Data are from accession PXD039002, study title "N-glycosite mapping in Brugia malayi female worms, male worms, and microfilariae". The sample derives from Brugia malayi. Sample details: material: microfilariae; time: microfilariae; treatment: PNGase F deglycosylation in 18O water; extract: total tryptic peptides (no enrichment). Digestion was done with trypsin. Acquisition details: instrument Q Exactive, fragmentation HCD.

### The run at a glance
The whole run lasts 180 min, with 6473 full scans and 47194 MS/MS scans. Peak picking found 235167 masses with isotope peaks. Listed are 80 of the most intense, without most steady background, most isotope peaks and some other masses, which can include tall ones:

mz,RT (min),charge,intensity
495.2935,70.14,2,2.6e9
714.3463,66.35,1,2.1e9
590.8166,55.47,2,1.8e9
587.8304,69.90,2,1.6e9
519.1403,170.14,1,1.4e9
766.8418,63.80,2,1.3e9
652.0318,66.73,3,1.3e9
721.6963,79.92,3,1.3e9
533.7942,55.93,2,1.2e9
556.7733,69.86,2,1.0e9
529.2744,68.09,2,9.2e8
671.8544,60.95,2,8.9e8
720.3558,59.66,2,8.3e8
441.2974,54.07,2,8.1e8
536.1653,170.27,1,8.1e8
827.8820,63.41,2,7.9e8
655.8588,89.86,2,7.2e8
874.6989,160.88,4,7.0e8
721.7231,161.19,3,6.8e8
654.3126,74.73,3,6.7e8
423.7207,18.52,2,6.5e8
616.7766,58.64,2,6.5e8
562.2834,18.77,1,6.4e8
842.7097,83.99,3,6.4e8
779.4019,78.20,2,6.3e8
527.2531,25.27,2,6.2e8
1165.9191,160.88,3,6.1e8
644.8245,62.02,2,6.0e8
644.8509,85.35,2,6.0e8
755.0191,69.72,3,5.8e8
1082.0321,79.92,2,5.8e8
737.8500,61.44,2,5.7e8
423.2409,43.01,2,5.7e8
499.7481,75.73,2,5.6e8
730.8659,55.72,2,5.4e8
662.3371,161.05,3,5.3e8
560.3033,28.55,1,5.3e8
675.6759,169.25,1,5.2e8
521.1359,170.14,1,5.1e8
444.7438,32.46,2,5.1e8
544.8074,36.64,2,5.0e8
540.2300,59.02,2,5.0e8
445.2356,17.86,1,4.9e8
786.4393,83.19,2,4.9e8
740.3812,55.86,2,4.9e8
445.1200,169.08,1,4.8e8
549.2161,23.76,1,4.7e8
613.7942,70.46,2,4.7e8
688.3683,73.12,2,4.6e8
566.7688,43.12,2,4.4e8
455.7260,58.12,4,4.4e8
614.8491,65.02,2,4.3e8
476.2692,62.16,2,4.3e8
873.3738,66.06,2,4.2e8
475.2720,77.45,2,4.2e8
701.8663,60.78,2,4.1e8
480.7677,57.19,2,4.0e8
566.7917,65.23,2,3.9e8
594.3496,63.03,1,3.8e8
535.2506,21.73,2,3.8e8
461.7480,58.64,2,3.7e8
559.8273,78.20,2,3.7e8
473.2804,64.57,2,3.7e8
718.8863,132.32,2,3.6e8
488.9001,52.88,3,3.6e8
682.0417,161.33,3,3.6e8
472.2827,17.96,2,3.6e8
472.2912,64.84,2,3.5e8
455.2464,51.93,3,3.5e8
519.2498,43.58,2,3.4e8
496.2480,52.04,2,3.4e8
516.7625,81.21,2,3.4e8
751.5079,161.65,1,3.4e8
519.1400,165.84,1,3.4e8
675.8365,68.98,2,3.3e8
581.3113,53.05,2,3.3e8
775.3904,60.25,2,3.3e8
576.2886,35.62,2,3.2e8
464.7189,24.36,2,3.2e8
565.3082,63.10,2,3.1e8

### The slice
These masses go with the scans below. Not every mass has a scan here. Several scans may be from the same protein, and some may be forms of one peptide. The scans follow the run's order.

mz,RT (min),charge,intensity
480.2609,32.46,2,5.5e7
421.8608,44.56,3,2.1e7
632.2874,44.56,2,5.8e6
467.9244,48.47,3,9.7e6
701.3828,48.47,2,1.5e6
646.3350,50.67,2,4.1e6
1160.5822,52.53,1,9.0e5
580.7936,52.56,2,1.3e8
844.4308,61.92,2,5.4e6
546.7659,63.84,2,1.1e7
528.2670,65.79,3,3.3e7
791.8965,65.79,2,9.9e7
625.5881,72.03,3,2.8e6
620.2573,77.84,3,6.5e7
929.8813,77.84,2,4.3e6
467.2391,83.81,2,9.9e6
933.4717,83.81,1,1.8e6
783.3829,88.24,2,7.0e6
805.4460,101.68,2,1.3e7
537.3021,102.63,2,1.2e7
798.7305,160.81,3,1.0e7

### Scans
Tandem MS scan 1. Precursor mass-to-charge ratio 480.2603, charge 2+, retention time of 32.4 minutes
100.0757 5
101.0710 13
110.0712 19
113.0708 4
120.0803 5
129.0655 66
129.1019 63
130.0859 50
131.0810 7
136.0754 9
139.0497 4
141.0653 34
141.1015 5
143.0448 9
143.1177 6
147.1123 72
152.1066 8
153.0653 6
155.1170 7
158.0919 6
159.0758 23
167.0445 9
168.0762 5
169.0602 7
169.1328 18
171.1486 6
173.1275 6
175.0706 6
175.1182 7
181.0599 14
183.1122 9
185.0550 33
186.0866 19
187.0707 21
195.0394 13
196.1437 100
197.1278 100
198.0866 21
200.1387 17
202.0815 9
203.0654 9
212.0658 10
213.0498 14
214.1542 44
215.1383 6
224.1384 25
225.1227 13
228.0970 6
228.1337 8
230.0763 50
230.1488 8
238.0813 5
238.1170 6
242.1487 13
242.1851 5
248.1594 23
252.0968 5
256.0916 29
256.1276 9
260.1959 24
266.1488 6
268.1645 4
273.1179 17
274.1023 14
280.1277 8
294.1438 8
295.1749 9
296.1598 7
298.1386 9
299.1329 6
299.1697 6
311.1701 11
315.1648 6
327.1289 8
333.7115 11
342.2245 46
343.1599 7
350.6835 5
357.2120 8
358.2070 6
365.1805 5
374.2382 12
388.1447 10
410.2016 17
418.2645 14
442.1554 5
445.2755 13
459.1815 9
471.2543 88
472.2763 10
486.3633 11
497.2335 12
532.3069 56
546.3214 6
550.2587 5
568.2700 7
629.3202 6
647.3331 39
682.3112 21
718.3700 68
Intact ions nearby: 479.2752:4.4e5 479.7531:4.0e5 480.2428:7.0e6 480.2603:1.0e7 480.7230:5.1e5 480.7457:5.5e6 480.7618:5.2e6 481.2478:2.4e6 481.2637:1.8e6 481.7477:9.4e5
Peptide matches:
- QIADSANIK (99%)
Interpreted peaks: 101.0710 a1; 129.1019 y1-H2O; 130.0859 y1-NH3; 147.1123 y1; 214.1542 a2; 224.1384 b2-H2O; 225.1227 b2-NH3; 242.1487 b2; 242.1851 y2-H2O; 256.0916 internal-ADS-H2O; 260.1959 y2; 273.1179 internal-SAN; 274.1023 internal-ADS; 295.1749 b3-H2O; 296.1598 b3-NH3; 299.1697 internal-ANI; 315.1648 y6-H2O 2+; 350.6835 y7-H2O 2+; 357.2120 y3-NH3; 374.2382 y3; 388.1447 internal-DSAN; 410.2016 b4-H2O; 445.2755 y4; 471.2543 p-H2O 2+; 497.2335 b5-H2O; 532.3069 y5; 568.2700 b6-H2O; 629.3202 y6-H2O; 647.3331 y6; 682.3112 b7-H2O; 718.3700 y7

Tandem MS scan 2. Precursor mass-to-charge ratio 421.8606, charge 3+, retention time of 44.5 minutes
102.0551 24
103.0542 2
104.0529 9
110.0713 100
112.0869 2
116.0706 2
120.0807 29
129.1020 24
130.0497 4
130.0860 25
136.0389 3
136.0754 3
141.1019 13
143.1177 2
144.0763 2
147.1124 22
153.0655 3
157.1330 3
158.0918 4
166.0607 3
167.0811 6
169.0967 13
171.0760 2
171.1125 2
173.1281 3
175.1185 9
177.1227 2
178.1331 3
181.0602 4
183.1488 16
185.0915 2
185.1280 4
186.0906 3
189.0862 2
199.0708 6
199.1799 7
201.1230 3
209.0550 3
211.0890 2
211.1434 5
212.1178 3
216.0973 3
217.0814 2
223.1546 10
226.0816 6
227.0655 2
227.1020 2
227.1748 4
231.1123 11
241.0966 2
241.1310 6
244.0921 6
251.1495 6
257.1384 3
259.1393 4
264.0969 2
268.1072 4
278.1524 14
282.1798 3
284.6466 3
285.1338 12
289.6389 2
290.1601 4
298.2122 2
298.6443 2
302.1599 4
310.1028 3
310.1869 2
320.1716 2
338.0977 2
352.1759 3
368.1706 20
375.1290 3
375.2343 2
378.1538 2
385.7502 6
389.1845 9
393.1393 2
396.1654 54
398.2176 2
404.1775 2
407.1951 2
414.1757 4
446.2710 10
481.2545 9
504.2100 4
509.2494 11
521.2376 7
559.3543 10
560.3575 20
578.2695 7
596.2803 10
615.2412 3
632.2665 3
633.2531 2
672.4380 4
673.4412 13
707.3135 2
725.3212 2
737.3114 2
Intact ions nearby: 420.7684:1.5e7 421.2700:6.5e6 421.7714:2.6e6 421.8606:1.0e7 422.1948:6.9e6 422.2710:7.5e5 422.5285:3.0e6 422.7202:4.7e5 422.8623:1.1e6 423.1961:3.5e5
Peptide matches:
- EFHISENEMK (99%)
Interpreted peaks: 102.0551 a1; 104.0529 immonium M; 110.0713 immonium H; 120.0807 immonium F; 129.1020 y1-H2O; 130.0860 y1-NH3; 147.1124 y1; 173.1281 internal-IS-CO; 189.0862 internal-SE-CO; 199.0708 internal-SE-H2O; 201.1230 internal-IS; 216.0973 internal-EN-CO; 217.0814 internal-SE; 223.1546 internal-HI-CO; 226.0816 internal-EN-H2O; 244.0921 internal-EN; 251.1495 internal-HI; 257.1384 internal-FH-CO; 278.1524 y2; 285.1338 internal-FH; 298.6443 b5-H2O 2+; 375.1290 internal-NEM; 389.1845 y3-H2O; 396.1654 b3-H2O; 398.2176 internal-FHI; 407.1951 y3; 414.1757 b3; 504.2100 y4-NH3; 509.2494 b4-H2O; 521.2376 y4; 596.2803 b5-H2O; 632.2665 y5-H2O; 633.2531 y5-NH3; 725.3212 b6-H2O; 737.3114 y6
Likely co-fragmented peptide: APIIAVTR (2+), giving 169.0967 b2; 175.1185 y1; 282.1798 b3; 375.2343 y3; 446.2710 y4; 559.3543 y5; 672.4380 y6

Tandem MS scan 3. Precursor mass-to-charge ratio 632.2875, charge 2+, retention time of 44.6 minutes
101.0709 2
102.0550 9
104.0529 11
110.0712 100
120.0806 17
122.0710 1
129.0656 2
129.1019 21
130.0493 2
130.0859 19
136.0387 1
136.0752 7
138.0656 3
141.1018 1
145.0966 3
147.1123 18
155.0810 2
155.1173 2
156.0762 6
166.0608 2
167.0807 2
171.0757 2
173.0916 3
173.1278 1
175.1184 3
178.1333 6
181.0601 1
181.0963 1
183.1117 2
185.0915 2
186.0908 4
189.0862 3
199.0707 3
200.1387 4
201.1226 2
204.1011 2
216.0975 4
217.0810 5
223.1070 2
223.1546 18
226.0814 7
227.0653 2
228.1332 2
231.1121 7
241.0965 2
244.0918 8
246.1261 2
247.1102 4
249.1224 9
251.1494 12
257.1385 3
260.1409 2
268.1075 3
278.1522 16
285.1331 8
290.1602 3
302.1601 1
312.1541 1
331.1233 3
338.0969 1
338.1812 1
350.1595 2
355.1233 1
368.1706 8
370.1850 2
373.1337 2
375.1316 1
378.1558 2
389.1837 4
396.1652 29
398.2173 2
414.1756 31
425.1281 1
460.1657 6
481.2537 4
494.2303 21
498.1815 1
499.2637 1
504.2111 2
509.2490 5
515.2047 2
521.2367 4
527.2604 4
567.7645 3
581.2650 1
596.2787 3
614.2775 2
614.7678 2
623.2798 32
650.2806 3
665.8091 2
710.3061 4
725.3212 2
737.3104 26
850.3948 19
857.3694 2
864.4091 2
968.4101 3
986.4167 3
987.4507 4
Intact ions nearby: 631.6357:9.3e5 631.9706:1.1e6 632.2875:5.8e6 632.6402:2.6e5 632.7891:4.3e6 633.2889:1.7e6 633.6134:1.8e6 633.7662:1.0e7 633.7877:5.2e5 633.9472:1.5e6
Same neutral mass as scan 2, at another charge and at about the same time. Shared peaks include scan 2's b3, y1, y2, y4 and y6.
Peptide matches:
- EFHISENEMK (99%)
Interpreted peaks: 102.0550 a1; 104.0529 immonium M; 110.0712 immonium H; 120.0806 immonium F; 129.1019 y1-H2O; 130.0859 y1-NH3; 147.1123 y1; 173.1278 internal-IS-CO; 183.1117 internal-IS-H2O; 189.0862 internal-SE-CO; 199.0707 internal-SE-H2O; 201.1226 internal-IS; 216.0975 internal-EN-CO; 217.0810 internal-SE; 223.1546 internal-HI-CO; 226.0814 internal-EN-H2O; 244.0918 internal-EN; 249.1224 a2; 251.1494 internal-HI; 257.1385 internal-FH-CO; 260.1409 y2-H2O; 278.1522 y2; 285.1331 internal-FH; 331.1233 internal-SEN; 338.1812 internal-HIS; 355.1233 internal-ENE-H2O; 373.1337 internal-ENE; 375.1316 internal-NEM; 389.1837 y3-H2O; 396.1652 b3-H2O; 398.2173 internal-FHI; 414.1756 b3; 460.1657 internal-SENE; 494.2303 y8 2+; 499.2637 a4; 504.2111 y4-NH3; 509.2490 b4-H2O; 521.2367 y4; 527.2604 b4; 567.7645 y9 2+; 596.2787 b5-H2O; 623.2798 p-H2O 2+; 650.2806 y5; 725.3212 b6-H2O; 737.3104 y6; 850.3948 y7; 857.3694 b7; 968.4101 b8-H2O; 986.4167 b8; 987.4507 y8

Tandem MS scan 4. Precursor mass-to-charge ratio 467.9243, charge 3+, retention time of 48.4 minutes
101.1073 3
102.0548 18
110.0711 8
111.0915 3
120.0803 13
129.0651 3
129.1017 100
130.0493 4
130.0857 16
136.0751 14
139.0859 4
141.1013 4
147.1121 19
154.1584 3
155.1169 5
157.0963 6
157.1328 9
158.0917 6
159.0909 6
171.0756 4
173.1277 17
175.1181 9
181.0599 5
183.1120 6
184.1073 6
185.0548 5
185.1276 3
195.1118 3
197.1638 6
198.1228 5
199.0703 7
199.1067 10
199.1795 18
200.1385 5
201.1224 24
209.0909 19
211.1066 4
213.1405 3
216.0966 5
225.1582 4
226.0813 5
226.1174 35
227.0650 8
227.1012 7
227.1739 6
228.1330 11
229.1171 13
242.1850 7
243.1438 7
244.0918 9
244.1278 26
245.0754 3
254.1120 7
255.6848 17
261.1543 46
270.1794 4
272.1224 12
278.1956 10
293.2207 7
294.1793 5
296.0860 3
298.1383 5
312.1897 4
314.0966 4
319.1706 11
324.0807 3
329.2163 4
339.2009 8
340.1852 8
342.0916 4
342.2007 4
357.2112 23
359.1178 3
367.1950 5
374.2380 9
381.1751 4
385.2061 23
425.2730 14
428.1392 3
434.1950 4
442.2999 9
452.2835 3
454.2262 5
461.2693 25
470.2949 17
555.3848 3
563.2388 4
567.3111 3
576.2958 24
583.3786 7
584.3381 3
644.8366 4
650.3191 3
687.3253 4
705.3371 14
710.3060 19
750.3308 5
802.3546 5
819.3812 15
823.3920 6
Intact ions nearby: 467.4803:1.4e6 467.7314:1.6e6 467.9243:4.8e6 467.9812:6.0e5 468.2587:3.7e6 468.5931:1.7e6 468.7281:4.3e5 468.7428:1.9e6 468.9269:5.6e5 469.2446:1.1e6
Peptide matches:
- IKDLINEDSINK (99%)
Interpreted peaks: 101.1073 immonium K; 102.0548 immonium E; 129.1017 y1-H2O; 130.0857 y1-NH3; 147.1121 y1; 225.1582 b2-NH3; 242.1850 b2; 243.1438 y2-H2O; 244.1278 y2-NH3; 261.1543 y2; 329.2163 a3; 339.2009 b3-H2O; 340.1852 b3-NH3; 342.2007 internal-DLI; 357.2112 b3; 359.1178 internal-NED; 374.2380 y3; 442.2999 a4; 452.2835 b4-H2O; 461.2693 y4; 470.2949 b4; 555.3848 a5; 576.2958 y5; 583.3786 b5; 644.8366 y11 2+; 687.3253 y6-H2O; 705.3371 y6; 802.3546 y7-NH3; 819.3812 y7

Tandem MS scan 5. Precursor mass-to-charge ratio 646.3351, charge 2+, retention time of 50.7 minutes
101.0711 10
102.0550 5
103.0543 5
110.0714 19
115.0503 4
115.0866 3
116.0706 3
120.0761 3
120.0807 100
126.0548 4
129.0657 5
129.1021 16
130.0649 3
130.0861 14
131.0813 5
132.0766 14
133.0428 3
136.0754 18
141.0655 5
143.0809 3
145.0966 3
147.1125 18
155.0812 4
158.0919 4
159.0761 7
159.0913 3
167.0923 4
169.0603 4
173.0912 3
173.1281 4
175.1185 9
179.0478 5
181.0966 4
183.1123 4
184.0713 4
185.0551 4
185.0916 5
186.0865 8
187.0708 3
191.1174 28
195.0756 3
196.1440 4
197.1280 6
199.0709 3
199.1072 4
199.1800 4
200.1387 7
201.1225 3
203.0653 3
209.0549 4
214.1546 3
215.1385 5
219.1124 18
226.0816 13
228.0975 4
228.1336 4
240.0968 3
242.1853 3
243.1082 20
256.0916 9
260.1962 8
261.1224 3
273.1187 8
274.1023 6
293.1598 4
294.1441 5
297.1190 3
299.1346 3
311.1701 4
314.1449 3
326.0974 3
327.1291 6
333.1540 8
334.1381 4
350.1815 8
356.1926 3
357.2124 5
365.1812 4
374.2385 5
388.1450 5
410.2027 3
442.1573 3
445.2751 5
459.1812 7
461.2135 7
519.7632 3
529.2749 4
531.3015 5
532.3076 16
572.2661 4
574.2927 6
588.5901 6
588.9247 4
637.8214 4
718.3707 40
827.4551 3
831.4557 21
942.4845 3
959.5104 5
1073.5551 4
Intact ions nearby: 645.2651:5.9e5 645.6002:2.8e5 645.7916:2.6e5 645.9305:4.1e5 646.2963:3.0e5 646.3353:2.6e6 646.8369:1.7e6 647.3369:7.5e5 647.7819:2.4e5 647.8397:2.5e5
Against scan 1, this peptide measures about 332.15 Da heavier. The peaks in common include scan 1's y1, y2, y3, y4, y5 and y7. Shifted by that mass: scan 1's b2 to 574.2927 (b5 here).
Peptide matches:
- FANQIADSANIK (99%)
Interpreted peaks: 101.0711 immonium Q; 120.0807 immonium F; 129.1021 y1-H2O; 130.0861 y1-NH3; 131.0813 internal-SA-CO; 141.0655 internal-SA-H2O; 147.1125 y1; 158.0919 internal-AN-CO; 159.0761 internal-SA; 185.0551 internal-DS-H2O; 186.0865 internal-AN; 187.0708 internal-AD; 191.1174 a2; 200.1387 internal-NI-CO; 203.0653 internal-DS; 219.1124 b2; 228.1336 internal-NI; 242.1853 y2-H2O; 243.1082 internal-NQ; 256.0916 internal-ADS-H2O; 260.1962 y2; 273.1187 internal-SAN; 274.1023 internal-ADS; 314.1449 internal-ANQ; 333.1540 b3; 356.1926 internal-NQI; 357.2124 y3-NH3; 374.2385 y3; 388.1450 internal-DSAN; 445.2751 y4; 461.2135 b4; 532.3076 y5; 574.2927 b5; 637.8214 p-NH3 2+; 718.3707 y7; 831.4557 y8; 942.4845 y9-NH3; 959.5104 y9; 1073.5551 y10

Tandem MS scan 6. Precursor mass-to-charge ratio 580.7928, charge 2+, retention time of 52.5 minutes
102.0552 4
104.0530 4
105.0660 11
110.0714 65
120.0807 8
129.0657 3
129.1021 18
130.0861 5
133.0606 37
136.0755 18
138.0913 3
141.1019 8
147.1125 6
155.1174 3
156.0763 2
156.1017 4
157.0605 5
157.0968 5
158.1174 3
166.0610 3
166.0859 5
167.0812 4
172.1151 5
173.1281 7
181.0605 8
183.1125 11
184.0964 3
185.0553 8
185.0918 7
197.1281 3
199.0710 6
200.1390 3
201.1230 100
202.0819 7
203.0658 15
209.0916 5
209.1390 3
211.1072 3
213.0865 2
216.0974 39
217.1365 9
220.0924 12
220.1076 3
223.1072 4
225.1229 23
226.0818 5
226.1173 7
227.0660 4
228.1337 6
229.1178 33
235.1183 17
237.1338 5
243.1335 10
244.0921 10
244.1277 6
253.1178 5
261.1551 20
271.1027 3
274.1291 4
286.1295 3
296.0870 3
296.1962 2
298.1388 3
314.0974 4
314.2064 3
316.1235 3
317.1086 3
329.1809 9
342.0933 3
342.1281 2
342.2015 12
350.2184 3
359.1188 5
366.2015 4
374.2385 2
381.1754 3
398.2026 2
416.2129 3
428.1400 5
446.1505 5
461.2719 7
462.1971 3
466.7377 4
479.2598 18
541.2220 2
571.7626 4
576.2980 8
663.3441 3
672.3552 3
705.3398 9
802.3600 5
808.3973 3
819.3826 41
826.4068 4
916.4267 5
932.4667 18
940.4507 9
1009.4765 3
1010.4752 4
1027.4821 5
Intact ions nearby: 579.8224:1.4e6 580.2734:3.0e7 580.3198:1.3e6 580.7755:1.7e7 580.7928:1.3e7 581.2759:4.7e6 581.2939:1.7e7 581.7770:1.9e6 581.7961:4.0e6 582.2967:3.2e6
Compared with scan 4, this peptide measures about 241.18 Da lighter. The peaks in common include scan 4's y1, y2, y3, y4, y5, y6 and y7. Moved by the same mass: scan 4's b4 to 229.1178 (b2 here), b5 to 342.2015 (b3 here).
Peptide matches:
- DLINEDSINK (99%)
Interpreted peaks: 102.0552 immonium E; 129.1021 y1-H2O; 130.0861 y1-NH3; 147.1125 y1; 201.1230 a2; 211.1072 b2-H2O; 229.1178 b2; 244.1277 y2-NH3; 261.1551 y2; 314.2064 a3; 342.2015 b3; 359.1188 internal-NED; 374.2385 y3; 446.1505 internal-NEDS; 461.2719 y4; 466.7377 y8 2+; 576.2980 y5; 705.3398 y6; 802.3600 y7-NH3; 819.3826 y7; 932.4667 y8

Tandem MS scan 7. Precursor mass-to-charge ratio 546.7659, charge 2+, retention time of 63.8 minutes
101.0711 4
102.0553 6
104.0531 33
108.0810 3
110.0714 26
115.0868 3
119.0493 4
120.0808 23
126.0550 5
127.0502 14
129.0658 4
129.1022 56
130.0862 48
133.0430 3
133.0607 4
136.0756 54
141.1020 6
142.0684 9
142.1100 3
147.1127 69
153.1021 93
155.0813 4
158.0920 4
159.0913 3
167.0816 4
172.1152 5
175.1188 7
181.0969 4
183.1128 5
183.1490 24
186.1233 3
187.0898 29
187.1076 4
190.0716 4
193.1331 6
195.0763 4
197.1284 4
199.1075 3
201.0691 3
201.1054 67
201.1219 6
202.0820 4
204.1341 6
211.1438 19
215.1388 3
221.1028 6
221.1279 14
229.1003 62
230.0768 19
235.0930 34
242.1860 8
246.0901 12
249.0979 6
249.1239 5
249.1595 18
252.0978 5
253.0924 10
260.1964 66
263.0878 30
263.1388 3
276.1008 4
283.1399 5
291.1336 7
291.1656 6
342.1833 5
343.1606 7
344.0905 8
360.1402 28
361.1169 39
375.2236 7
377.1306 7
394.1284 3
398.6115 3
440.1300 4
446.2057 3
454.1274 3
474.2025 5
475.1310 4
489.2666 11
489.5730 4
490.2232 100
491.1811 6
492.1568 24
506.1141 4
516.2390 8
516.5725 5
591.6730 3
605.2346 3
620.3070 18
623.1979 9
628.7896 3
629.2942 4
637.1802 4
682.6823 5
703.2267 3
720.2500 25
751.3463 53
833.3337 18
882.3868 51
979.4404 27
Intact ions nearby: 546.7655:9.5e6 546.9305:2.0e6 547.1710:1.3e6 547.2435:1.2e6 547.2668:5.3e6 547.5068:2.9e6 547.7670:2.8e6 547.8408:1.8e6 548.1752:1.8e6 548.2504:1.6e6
Peptide matches:
- IPMMMNDIK (99%)
Interpreted peaks: 104.0531 immonium M; 129.1022 y1-H2O; 130.0862 y1-NH3; 147.1127 y1; 183.1490 a2; 193.1331 b2-H2O; 211.1438 b2; 242.1860 y2-H2O; 260.1964 y2; 342.1833 b3; 343.1606 internal-NDI; 360.1402 internal-PMM; 361.1169 internal-MND; 375.2236 y3; 377.1306 internal-MMN; 394.1284 internal-MMM; 474.2025 internal-MNDI; 489.2666 y4; 490.2232 y8 2+; 491.1811 internal-PMMM; 492.1568 internal-MMND; 620.3070 y5; 720.2500 internal-PMMMND; 751.3463 y6; 833.3337 b7; 882.3868 y7; 979.4404 y8

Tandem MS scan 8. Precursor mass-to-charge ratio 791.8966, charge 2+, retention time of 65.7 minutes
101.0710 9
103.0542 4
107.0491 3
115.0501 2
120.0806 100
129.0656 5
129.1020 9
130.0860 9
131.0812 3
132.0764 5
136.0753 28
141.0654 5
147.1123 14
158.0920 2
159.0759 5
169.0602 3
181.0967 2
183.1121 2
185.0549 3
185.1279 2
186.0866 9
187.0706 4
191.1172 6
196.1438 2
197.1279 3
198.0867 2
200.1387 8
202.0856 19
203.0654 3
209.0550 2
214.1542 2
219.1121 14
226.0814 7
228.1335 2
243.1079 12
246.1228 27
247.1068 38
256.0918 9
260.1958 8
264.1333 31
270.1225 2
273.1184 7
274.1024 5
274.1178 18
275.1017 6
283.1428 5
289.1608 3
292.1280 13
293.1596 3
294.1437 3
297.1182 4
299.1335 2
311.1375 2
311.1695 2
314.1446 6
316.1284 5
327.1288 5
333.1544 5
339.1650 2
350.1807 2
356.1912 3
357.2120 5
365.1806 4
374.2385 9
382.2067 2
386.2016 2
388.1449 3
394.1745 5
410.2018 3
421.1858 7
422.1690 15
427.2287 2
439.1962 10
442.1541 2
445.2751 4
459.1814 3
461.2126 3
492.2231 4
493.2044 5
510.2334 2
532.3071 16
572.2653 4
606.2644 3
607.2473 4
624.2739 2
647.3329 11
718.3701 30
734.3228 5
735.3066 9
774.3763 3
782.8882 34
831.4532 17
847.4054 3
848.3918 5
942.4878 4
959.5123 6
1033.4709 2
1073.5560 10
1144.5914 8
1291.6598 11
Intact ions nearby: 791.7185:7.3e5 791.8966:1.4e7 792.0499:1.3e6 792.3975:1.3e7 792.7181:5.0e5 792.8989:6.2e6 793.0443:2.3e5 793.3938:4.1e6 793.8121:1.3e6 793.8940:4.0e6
Compared with scan 5, this peptide measures about 291.12 Da heavier. Shared peaks include that scan's y2, y3, y4, y5, y7, y8, y9 and y10. Shifted by that mass: scan 5's b2 to 510.2334 (b4 here), b3 to 624.2739 (b5 here).
Peptide matches:
- QYFANQIADSANIK (99%)
Interpreted peaks: 101.0710 a1; 120.0806 immonium F; 129.1020 y1-H2O; 130.0860 y1-NH3; 131.0812 internal-SA-CO; 136.0753 immonium Y; 141.0654 internal-SA-H2O; 147.1123 y1; 158.0920 internal-AN-CO; 159.0759 internal-SA; 185.0549 internal-DS-H2O; 185.1279 internal-IA; 186.0866 internal-AN; 187.0706 internal-AD; 191.1172 internal-FA-CO; 200.1387 internal-NI-CO; 203.0654 internal-DS; 219.1121 internal-FA; 228.1335 internal-NI; 243.1079 internal-NQ; 256.0918 internal-ADS-H2O; 260.1958 y2; 264.1333 a2; 273.1184 internal-SAN; 274.1024 internal-ADS; 274.1178 b2-H2O; 275.1017 b2-NH3; 283.1428 internal-YF-CO; 292.1280 b2; 311.1375 internal-YF; 314.1446 internal-ANQ; 333.1544 internal-FAN; 356.1912 internal-NQI; 357.2120 y3-NH3; 374.2385 y3; 386.2016 internal-SANI; 388.1449 internal-DSAN; 421.1858 b3-H2O; 422.1690 b3-NH3; 427.2287 internal-ANQI; 439.1962 b3; 445.2751 y4; 461.2126 internal-FANQ; 492.2231 b4-H2O; 493.2044 b4-NH3; 510.2334 b4; 532.3071 y5; 606.2644 b5-H2O; 607.2473 b5-NH3; 624.2739 b5; 647.3329 y6; 718.3701 y7; 734.3228 b6-H2O; 735.3066 b6-NH3; 782.8882 p-H2O 2+; 831.4532 y8; 847.4054 b7-H2O; 848.3918 b7-NH3; 942.4878 y9-NH3; 959.5123 y9; 1033.4709 b9-H2O; 1073.5560 y10; 1144.5914 y11; 1291.6598 y12

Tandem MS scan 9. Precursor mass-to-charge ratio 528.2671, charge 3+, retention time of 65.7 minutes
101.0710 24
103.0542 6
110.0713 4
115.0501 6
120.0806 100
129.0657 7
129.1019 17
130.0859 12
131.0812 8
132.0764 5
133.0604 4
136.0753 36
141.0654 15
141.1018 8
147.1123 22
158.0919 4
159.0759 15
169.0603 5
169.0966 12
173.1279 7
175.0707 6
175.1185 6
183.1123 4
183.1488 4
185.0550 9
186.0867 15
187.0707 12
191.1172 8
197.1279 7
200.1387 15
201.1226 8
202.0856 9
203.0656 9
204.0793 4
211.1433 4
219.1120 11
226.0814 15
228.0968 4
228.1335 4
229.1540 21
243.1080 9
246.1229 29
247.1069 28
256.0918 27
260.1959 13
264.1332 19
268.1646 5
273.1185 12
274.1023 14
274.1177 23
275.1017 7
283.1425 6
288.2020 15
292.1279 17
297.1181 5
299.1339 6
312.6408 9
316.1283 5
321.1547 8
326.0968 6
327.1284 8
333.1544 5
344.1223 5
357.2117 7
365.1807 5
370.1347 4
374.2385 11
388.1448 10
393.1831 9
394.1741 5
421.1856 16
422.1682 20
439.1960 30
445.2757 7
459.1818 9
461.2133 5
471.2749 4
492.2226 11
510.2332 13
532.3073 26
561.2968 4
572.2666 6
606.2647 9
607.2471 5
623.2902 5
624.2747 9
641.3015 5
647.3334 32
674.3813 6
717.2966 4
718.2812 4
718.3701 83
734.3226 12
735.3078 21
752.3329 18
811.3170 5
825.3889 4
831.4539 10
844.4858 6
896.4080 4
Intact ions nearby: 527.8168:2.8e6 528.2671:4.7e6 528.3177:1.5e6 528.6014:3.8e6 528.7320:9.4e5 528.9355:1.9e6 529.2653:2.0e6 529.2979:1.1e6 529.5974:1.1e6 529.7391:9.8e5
The same neutral mass as scan 8, at another charge and at about the same time. The peaks in common include scan 8's y1, y2, y3, y4, y5, y6, y7 and y8.
Peptide matches:
- QYFANQIADSANIK (99%)
Interpreted peaks: 101.0710 a1; 120.0806 immonium F; 129.1019 y1-H2O; 130.0859 y1-NH3; 131.0812 internal-SA-CO; 136.0753 immonium Y; 141.0654 internal-SA-H2O; 147.1123 y1; 158.0919 internal-AN-CO; 159.0759 internal-SA; 175.0707 internal-DS-CO; 185.0550 internal-DS-H2O; 186.0867 internal-AN; 187.0707 internal-AD; 191.1172 internal-FA-CO; 200.1387 internal-NI-CO; 203.0656 internal-DS; 219.1120 internal-FA; 228.1335 internal-NI; 243.1080 internal-NQ; 256.0918 internal-ADS-H2O; 260.1959 y2; 264.1332 a2; 273.1185 internal-SAN; 274.1023 internal-ADS; 274.1177 b2-H2O; 275.1017 b2-NH3; 292.1279 b2; 333.1544 internal-FAN; 357.2117 y3-NH3; 374.2385 y3; 388.1448 internal-DSAN; 421.1856 b3-H2O; 422.1682 b3-NH3; 439.1960 b3; 445.2757 y4; 461.2133 internal-FANQ; 492.2226 b4-H2O; 510.2332 b4; 532.3073 y5; 606.2647 b5-H2O; 607.2471 b5-NH3; 624.2747 b5; 647.3334 y6; 718.3701 y7; 734.3226 b6-H2O; 735.3078 b6-NH3; 752.3329 b6; 831.4539 y8

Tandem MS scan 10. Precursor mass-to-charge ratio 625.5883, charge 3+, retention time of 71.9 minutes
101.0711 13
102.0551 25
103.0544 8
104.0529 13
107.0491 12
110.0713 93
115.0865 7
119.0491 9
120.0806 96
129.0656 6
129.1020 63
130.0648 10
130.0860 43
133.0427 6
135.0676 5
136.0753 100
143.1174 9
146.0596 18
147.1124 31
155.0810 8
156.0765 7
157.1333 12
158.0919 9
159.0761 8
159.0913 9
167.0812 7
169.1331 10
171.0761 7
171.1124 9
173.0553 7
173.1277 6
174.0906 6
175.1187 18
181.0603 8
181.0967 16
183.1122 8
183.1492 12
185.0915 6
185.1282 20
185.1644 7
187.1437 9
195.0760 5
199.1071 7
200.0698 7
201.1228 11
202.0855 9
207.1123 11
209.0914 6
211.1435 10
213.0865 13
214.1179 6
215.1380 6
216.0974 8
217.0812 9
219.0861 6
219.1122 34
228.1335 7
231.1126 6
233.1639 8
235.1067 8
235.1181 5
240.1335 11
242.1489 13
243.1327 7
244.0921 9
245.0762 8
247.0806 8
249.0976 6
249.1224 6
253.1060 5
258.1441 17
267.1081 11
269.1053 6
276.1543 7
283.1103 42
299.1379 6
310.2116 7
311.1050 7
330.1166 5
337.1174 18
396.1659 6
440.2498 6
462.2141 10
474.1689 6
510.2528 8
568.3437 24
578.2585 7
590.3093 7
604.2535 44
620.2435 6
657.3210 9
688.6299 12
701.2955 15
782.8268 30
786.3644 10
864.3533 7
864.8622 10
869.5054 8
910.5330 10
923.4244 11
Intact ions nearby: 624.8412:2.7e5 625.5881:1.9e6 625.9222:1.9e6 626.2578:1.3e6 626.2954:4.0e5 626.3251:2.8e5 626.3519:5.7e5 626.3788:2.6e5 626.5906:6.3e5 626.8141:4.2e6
Peptide matches:
- M(ox)YYN(deam)ETMHEFSFEK via the M+2 peak (85%)
- another sequence or form (15%)
Interpreted peaks: 102.0551 immonium E; 104.0529 immonium M; 110.0713 immonium H; 120.0806 immonium F; 129.1020 y1-H2O; 130.0860 y1-NH3; 136.0753 immonium Y; 147.1124 y1; 258.1441 y2-H2O; 276.1543 y2; 283.1103 a2; 311.1050 b2; 462.2141 y7 2+; 474.1689 b3; 510.2528 y4; 578.2585 y9 2+; 657.3210 y5; 786.3644 y6; 923.4244 y7

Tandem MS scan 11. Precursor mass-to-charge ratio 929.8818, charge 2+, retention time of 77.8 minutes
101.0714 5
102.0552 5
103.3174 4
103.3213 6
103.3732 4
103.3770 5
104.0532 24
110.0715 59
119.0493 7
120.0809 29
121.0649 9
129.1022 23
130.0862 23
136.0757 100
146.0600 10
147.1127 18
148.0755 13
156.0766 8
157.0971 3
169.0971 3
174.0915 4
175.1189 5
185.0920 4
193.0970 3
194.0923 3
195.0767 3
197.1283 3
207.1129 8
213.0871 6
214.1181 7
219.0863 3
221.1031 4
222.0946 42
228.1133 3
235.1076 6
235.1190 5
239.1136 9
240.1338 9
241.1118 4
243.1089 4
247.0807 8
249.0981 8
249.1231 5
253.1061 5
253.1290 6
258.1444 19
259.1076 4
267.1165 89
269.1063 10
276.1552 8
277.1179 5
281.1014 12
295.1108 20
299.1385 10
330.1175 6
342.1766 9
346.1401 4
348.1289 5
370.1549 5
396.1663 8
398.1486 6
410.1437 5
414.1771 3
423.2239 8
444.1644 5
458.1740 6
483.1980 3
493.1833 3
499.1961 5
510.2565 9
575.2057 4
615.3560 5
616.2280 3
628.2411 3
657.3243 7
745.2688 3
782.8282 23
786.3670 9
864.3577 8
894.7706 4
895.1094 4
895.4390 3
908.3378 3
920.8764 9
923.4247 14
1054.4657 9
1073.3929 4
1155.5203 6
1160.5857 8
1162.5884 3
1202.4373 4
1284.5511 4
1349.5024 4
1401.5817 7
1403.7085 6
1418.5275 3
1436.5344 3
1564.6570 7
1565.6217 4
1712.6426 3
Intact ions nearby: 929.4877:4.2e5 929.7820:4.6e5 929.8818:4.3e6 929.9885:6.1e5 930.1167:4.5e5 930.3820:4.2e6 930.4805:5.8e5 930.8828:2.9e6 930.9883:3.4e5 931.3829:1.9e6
Peptide matches:
- MYYN(deam)ETMHEFSFEK via the M+2 peak (90%)
Interpreted peaks: 102.0552 immonium E; 104.0532 immonium M; 110.0715 immonium H; 120.0809 immonium F; 129.1022 y1-H2O; 130.0862 y1-NH3; 136.0757 immonium Y; 147.1127 y1; 207.1129 internal-FS-CO; 235.1076 internal-FS; 241.1118 internal-MH-CO; 249.1231 internal-EF-CO; 258.1444 y2-H2O; 259.1076 internal-EF-H2O; 267.1165 a2; 269.1063 internal-MH; 276.1552 y2; 277.1179 internal-EF; 295.1108 b2; 370.1549 internal-TMH; 396.1663 internal-HEF-H2O; 398.1486 internal-MHE; 414.1771 internal-HEF; 423.2239 y3; 458.1740 b3; 499.1961 internal-ETMH; 510.2565 y4; 657.3243 y5; 786.3670 y6; 923.4247 y7; 1054.4657 y8; 1155.5203 y9; 1284.5511 y10

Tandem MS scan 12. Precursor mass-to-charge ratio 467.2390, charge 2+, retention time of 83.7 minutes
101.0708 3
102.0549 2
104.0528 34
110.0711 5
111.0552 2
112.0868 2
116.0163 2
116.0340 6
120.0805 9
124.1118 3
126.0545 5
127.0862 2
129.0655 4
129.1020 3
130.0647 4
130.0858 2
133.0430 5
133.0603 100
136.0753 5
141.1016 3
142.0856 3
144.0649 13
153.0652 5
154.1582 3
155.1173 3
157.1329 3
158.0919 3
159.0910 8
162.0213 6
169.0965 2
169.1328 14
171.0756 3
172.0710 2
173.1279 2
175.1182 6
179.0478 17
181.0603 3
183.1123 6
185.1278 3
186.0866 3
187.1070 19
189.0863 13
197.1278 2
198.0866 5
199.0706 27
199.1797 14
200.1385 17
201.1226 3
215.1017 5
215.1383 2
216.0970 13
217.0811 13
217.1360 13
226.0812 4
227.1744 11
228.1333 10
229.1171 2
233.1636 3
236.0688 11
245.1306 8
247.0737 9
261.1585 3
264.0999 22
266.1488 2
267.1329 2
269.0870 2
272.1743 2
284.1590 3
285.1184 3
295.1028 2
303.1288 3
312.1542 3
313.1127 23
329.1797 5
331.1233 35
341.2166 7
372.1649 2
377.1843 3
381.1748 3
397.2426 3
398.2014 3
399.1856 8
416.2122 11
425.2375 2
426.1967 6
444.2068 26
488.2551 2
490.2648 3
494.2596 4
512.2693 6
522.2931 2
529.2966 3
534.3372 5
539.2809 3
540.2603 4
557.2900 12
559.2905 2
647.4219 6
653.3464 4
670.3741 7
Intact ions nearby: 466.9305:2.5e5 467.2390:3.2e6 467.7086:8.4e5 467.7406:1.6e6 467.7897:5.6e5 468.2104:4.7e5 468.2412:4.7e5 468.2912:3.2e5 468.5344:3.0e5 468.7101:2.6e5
Peptide matches:
- DTNILLMN (99%)
Interpreted peaks: 104.0528 immonium M; 116.0340 y1-NH3; 133.0603 y1; 189.0863 a2; 198.0866 internal-TN-H2O; 199.0706 b2-H2O; 199.1797 internal-IL-CO; 200.1385 internal-NI-CO; 216.0970 internal-TN; 217.0811 b2; 217.1360 internal-LM-CO; 227.1744 internal-IL; 228.1333 internal-NI; 245.1306 internal-LM; 247.0737 y2-NH3; 264.0999 y2; 303.1288 a3; 313.1127 b3-H2O; 329.1797 internal-TNI; 331.1233 b3; 341.2166 internal-NIL; 377.1843 y3; 416.2122 a4; 426.1967 b4-H2O; 444.2068 b4; 490.2648 y4; 529.2966 a5; 539.2809 b5-H2O; 540.2603 b5-NH3; 557.2900 b5; 653.3464 b6-NH3; 670.3741 b6

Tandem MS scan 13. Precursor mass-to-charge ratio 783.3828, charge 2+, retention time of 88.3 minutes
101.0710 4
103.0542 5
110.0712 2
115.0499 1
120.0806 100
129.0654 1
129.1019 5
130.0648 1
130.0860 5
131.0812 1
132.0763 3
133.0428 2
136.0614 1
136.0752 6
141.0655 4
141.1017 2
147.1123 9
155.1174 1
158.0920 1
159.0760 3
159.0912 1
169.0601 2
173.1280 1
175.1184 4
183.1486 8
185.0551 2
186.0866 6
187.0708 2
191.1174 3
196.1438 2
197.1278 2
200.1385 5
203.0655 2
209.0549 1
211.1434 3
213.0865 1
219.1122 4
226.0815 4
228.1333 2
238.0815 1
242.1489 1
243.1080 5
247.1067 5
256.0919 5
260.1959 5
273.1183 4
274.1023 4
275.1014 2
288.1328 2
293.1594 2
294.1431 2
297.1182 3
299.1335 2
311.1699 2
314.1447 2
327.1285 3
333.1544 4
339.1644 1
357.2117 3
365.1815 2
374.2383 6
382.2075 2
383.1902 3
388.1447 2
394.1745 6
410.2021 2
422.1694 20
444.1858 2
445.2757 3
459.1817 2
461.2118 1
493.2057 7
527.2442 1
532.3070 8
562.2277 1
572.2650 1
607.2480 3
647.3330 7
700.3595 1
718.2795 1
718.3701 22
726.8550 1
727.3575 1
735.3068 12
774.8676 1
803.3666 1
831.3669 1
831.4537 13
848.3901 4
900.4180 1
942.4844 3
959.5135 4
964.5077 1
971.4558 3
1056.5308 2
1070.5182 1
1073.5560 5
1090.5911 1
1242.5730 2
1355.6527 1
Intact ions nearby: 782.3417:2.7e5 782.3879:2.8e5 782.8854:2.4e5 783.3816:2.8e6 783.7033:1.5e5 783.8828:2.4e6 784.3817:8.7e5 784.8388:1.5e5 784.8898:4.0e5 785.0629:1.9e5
Relative to scan 8, the neutral mass is about 17.03 Da lighter. Shared peaks include scan 8's y3, y4, y5, y6, y7, y8, y9 and y10. Moved by the same mass: that scan's b2 to 275.1014, b3 to 422.1694, b4 to 493.2057, b5 to 607.2480.
Peptide matches:
- (pyro)-QYFANQIADSANIK (99%)
Interpreted peaks: 101.0710 immonium Q; 120.0806 immonium F; 129.1019 y1-H2O; 130.0860 y1-NH3; 131.0812 internal-SA-CO; 136.0752 immonium Y; 141.0655 internal-SA-H2O; 147.1123 y1; 158.0920 internal-AN-CO; 159.0760 internal-SA; 185.0551 internal-DS-H2O; 186.0866 internal-AN; 187.0708 internal-AD; 191.1174 internal-FA-CO; 200.1385 internal-NI-CO; 203.0655 internal-DS; 219.1122 internal-FA; 228.1333 internal-NI; 242.1489 internal-QI; 243.1080 internal-NQ; 247.1067 a2; 256.0919 internal-ADS-H2O; 260.1959 y2; 273.1183 internal-SAN; 274.1023 internal-ADS; 275.1014 b2; 314.1447 internal-ANQ; 333.1544 internal-FAN; 357.2117 y3-NH3; 374.2383 y3; 388.1447 internal-DSAN; 394.1745 a3; 422.1694 b3; 445.2757 y4; 461.2118 internal-FANQ; 493.2057 b4; 532.3070 y5; 607.2480 b5; 647.3330 y6; 700.3595 y7-H2O; 718.2795 b6-NH3; 718.3701 y7; 735.3068 b6; 774.8676 p-NH3 2+; 831.3669 b7-NH3; 831.4537 y8; 848.3901 b7; 942.4844 y9-NH3; 959.5135 y9; 1056.5308 y10-NH3; 1073.5560 y10

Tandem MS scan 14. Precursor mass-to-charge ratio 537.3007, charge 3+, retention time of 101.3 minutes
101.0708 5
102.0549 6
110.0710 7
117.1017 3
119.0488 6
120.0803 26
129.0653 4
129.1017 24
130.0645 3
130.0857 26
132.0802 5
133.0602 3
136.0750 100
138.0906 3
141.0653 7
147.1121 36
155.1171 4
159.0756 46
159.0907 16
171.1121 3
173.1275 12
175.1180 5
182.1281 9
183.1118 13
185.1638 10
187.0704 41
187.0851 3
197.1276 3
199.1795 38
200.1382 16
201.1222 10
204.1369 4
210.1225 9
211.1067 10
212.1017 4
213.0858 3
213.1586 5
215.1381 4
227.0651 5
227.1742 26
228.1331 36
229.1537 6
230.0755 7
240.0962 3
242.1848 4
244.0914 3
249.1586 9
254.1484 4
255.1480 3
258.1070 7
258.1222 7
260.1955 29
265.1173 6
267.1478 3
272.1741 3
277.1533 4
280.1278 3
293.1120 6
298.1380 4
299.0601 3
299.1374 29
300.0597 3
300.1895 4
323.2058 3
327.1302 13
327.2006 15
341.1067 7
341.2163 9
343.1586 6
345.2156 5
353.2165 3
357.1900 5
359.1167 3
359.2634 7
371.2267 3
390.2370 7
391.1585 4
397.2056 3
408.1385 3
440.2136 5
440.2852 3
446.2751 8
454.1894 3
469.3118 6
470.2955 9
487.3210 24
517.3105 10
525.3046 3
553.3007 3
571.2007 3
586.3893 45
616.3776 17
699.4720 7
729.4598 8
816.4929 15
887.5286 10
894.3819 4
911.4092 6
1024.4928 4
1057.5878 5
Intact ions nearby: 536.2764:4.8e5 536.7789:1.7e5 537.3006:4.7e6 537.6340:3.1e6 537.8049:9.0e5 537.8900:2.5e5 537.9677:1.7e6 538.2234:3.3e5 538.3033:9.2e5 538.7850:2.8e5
Peptide matches:
- LLYYEDNLVQVIK (99%)
Interpreted peaks: 101.0708 immonium Q; 102.0549 immonium E; 129.1017 y1-H2O; 130.0857 y1-NH3; 136.0750 immonium Y; 147.1121 y1; 199.1795 a2; 227.1742 b2; 242.1848 y2-H2O; 260.1955 y2; 327.2006 internal-NLV; 341.1067 internal-EDN-H2O; 341.2163 internal-LVQ; 343.1586 internal-DNL; 359.1167 internal-EDN; 359.2634 y3; 390.2370 b3; 408.1385 internal-YED; 440.2136 internal-LYY; 440.2852 internal-LVQV; 469.3118 y4-H2O; 470.2955 y4-NH3; 487.3210 y4; 525.3046 a4; 553.3007 b4; 571.2007 internal-YYED; 586.3893 y5; 699.4720 y6; 894.3819 b7-NH3; 911.4092 b7; 1024.4928 b8; 1057.5878 y9

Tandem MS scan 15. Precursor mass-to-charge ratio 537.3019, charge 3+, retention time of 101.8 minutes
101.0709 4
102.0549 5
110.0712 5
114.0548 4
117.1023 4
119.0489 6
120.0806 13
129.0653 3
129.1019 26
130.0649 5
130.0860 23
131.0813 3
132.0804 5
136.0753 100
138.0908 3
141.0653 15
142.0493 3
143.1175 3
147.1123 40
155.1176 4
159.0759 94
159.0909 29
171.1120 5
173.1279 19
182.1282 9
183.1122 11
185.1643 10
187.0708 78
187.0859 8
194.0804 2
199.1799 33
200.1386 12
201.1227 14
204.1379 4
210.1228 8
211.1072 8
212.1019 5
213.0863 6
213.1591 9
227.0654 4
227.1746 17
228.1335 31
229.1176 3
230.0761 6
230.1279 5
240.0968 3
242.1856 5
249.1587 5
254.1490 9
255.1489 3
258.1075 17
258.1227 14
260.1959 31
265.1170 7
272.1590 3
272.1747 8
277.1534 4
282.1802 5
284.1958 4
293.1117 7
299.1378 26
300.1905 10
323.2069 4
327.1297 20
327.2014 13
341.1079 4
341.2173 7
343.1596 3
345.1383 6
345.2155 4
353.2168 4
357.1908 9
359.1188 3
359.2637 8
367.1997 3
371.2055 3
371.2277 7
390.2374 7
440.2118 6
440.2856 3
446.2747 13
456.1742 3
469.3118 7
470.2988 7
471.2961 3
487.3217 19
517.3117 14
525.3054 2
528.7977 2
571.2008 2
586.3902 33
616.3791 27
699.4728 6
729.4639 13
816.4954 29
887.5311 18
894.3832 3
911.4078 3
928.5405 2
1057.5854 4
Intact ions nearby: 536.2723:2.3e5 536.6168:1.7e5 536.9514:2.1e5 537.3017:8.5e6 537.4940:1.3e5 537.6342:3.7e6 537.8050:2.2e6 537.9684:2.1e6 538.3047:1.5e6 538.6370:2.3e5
The same precursor as scan 14. The peaks in common include scan 14's b7, y1, y2, y3, y4, y5, y6 and y9.
Peptide matches:
- LLYYEDNLVQVIK (99%)
Interpreted peaks: 101.0709 immonium Q; 102.0549 immonium E; 129.1019 y1-H2O; 130.0860 y1-NH3; 136.0753 immonium Y; 147.1123 y1; 199.1799 a2; 227.1746 b2; 242.1856 y2-H2O; 260.1959 y2; 327.2014 internal-NLV; 341.1079 internal-EDN-H2O; 341.2173 internal-LVQ; 343.1596 internal-DNL; 359.1188 internal-EDN; 359.2637 y3; 390.2374 b3; 440.2856 internal-LVQV; 456.1742 internal-YYE; 469.3118 y4-H2O; 470.2988 y4-NH3; 487.3217 y4; 571.2008 internal-YYED; 586.3902 y5; 699.4728 y6; 894.3832 b7-NH3; 911.4078 b7; 928.5405 y8; 1057.5854 y9
Likely co-fragmented peptide: DAASIVAWLK (2+), giving 187.0708 b2; 258.1075 b3; 345.1383 b4; 446.2747 y3; 517.3117 y4; 616.3791 y5; 729.4639 y6; 816.4954 y7; 887.5311 y8

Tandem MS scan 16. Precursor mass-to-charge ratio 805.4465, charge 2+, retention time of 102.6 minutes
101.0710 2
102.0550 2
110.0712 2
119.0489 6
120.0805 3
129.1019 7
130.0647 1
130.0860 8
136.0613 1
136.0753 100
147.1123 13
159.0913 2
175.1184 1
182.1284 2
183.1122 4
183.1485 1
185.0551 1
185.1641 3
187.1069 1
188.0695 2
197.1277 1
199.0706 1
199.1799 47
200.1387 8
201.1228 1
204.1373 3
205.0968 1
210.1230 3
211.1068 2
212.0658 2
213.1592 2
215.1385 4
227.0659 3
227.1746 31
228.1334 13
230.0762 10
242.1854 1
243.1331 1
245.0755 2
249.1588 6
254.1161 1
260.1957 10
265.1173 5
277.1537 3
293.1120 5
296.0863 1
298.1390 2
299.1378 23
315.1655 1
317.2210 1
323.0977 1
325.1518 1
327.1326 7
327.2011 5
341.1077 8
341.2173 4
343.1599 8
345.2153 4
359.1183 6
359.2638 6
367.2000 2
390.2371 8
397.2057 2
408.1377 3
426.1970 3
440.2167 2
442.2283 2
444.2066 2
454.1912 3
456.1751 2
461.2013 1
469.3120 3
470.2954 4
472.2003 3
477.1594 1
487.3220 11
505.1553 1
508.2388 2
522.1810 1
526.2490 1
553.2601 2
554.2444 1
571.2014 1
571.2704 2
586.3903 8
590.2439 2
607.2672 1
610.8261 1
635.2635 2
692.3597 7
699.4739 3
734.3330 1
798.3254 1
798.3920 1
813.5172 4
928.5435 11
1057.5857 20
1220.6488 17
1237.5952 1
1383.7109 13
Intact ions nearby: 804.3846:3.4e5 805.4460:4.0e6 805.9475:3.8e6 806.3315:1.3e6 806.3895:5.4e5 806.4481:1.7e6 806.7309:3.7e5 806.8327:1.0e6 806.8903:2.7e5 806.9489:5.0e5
Same neutral mass as scan 14, in a different charge state. Recurring here: scan 14's b3, y1, y2, y3, y4, y5, y6 and y9.
Peptide matches:
- LLYYEDNLVQVIK (99%)
Interpreted peaks: 101.0710 immonium Q; 102.0550 immonium E; 129.1019 y1-H2O; 130.0860 y1-NH3; 136.0753 immonium Y; 147.1123 y1; 185.1641 internal-LV-CO; 199.1799 a2; 200.1387 internal-NL-CO; 213.1592 internal-LV; 227.0659 internal-ED-H2O; 227.1746 b2; 228.1334 internal-NL; 230.0762 internal-DN; 242.1854 y2-H2O; 245.0755 internal-ED; 249.1588 internal-LY-CO; 260.1957 y2; 265.1173 internal-YE-CO; 277.1537 internal-LY; 293.1120 internal-YE; 299.1378 internal-YY-CO; 327.1326 internal-YY; 327.2011 internal-NLV; 341.1077 internal-EDN-H2O; 341.2173 internal-LVQ; 343.1599 internal-DNL; 359.1183 internal-EDN; 359.2638 y3; 390.2371 b3; 408.1377 internal-YED; 440.2167 internal-LYY; 442.2283 internal-DNLV; 456.1751 internal-YYE; 469.3120 y4-H2O; 470.2954 y4-NH3; 472.2003 internal-EDNL; 487.3220 y4; 522.1810 internal-YEDN; 571.2014 internal-YYED; 586.3903 y5; 610.8261 y10 2+; 692.3597 y11 2+; 699.4739 y6; 813.5172 y7; 928.5435 y8; 1057.5857 y9; 1220.6488 y10; 1383.7109 y11

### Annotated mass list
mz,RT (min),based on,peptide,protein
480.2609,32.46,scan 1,QIADSANIK,bma-srp-2.5
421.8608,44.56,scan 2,EFHISENEMK,bma-srp-2.5
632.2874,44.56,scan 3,EFHISENEMK,bma-srp-2.5
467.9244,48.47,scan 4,IKDLINEDSINK,bma-srp-2.5
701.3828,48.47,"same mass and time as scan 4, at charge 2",IKDLINEDSINK,bma-srp-2.5
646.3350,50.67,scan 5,FANQIADSANIK,bma-srp-2.5
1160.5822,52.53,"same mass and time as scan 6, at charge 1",DLINEDSINK,bma-srp-2.5
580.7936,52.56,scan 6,DLINEDSINK,bma-srp-2.5
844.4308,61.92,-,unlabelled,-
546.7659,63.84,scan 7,IPMMMNDIK,bma-srp-2.5
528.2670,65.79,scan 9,QYFANQIADSANIK,bma-srp-2.5
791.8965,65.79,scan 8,QYFANQIADSANIK,bma-srp-2.5
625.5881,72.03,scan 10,M(ox)YYN(deam)ETMHEFSFEK via the M+2 peak,bma-srp-2.5
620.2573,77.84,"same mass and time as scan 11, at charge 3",MYYN(deam)ETMHEFSFEK via the M+2 peak,bma-srp-2.5
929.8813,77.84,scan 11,MYYN(deam)ETMHEFSFEK via the M+2 peak,bma-srp-2.5
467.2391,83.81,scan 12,DTNILLMN,bma-srp-2.5
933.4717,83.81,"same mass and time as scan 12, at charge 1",DTNILLMN,bma-srp-2.5
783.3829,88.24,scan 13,(pyro)-QYFANQIADSANIK,bma-srp-2.5
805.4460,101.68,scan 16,LLYYEDNLVQVIK,bma-srp-2.5
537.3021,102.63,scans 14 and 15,LLYYEDNLVQVIK,bma-srp-2.5
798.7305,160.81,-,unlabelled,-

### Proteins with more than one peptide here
- Scans 1, 2, 3, 4, 5, 6, 7, 8, 9, 10, 11, 12, 13, 14, 15 and 16: 10 peptides of Bm1988, isoform b (bma-srp-2.5, A0A0J9XMW6). These scans cover residues 90-103, 133-146, 166-185, 206-215 and 217-238 of its 390 residues.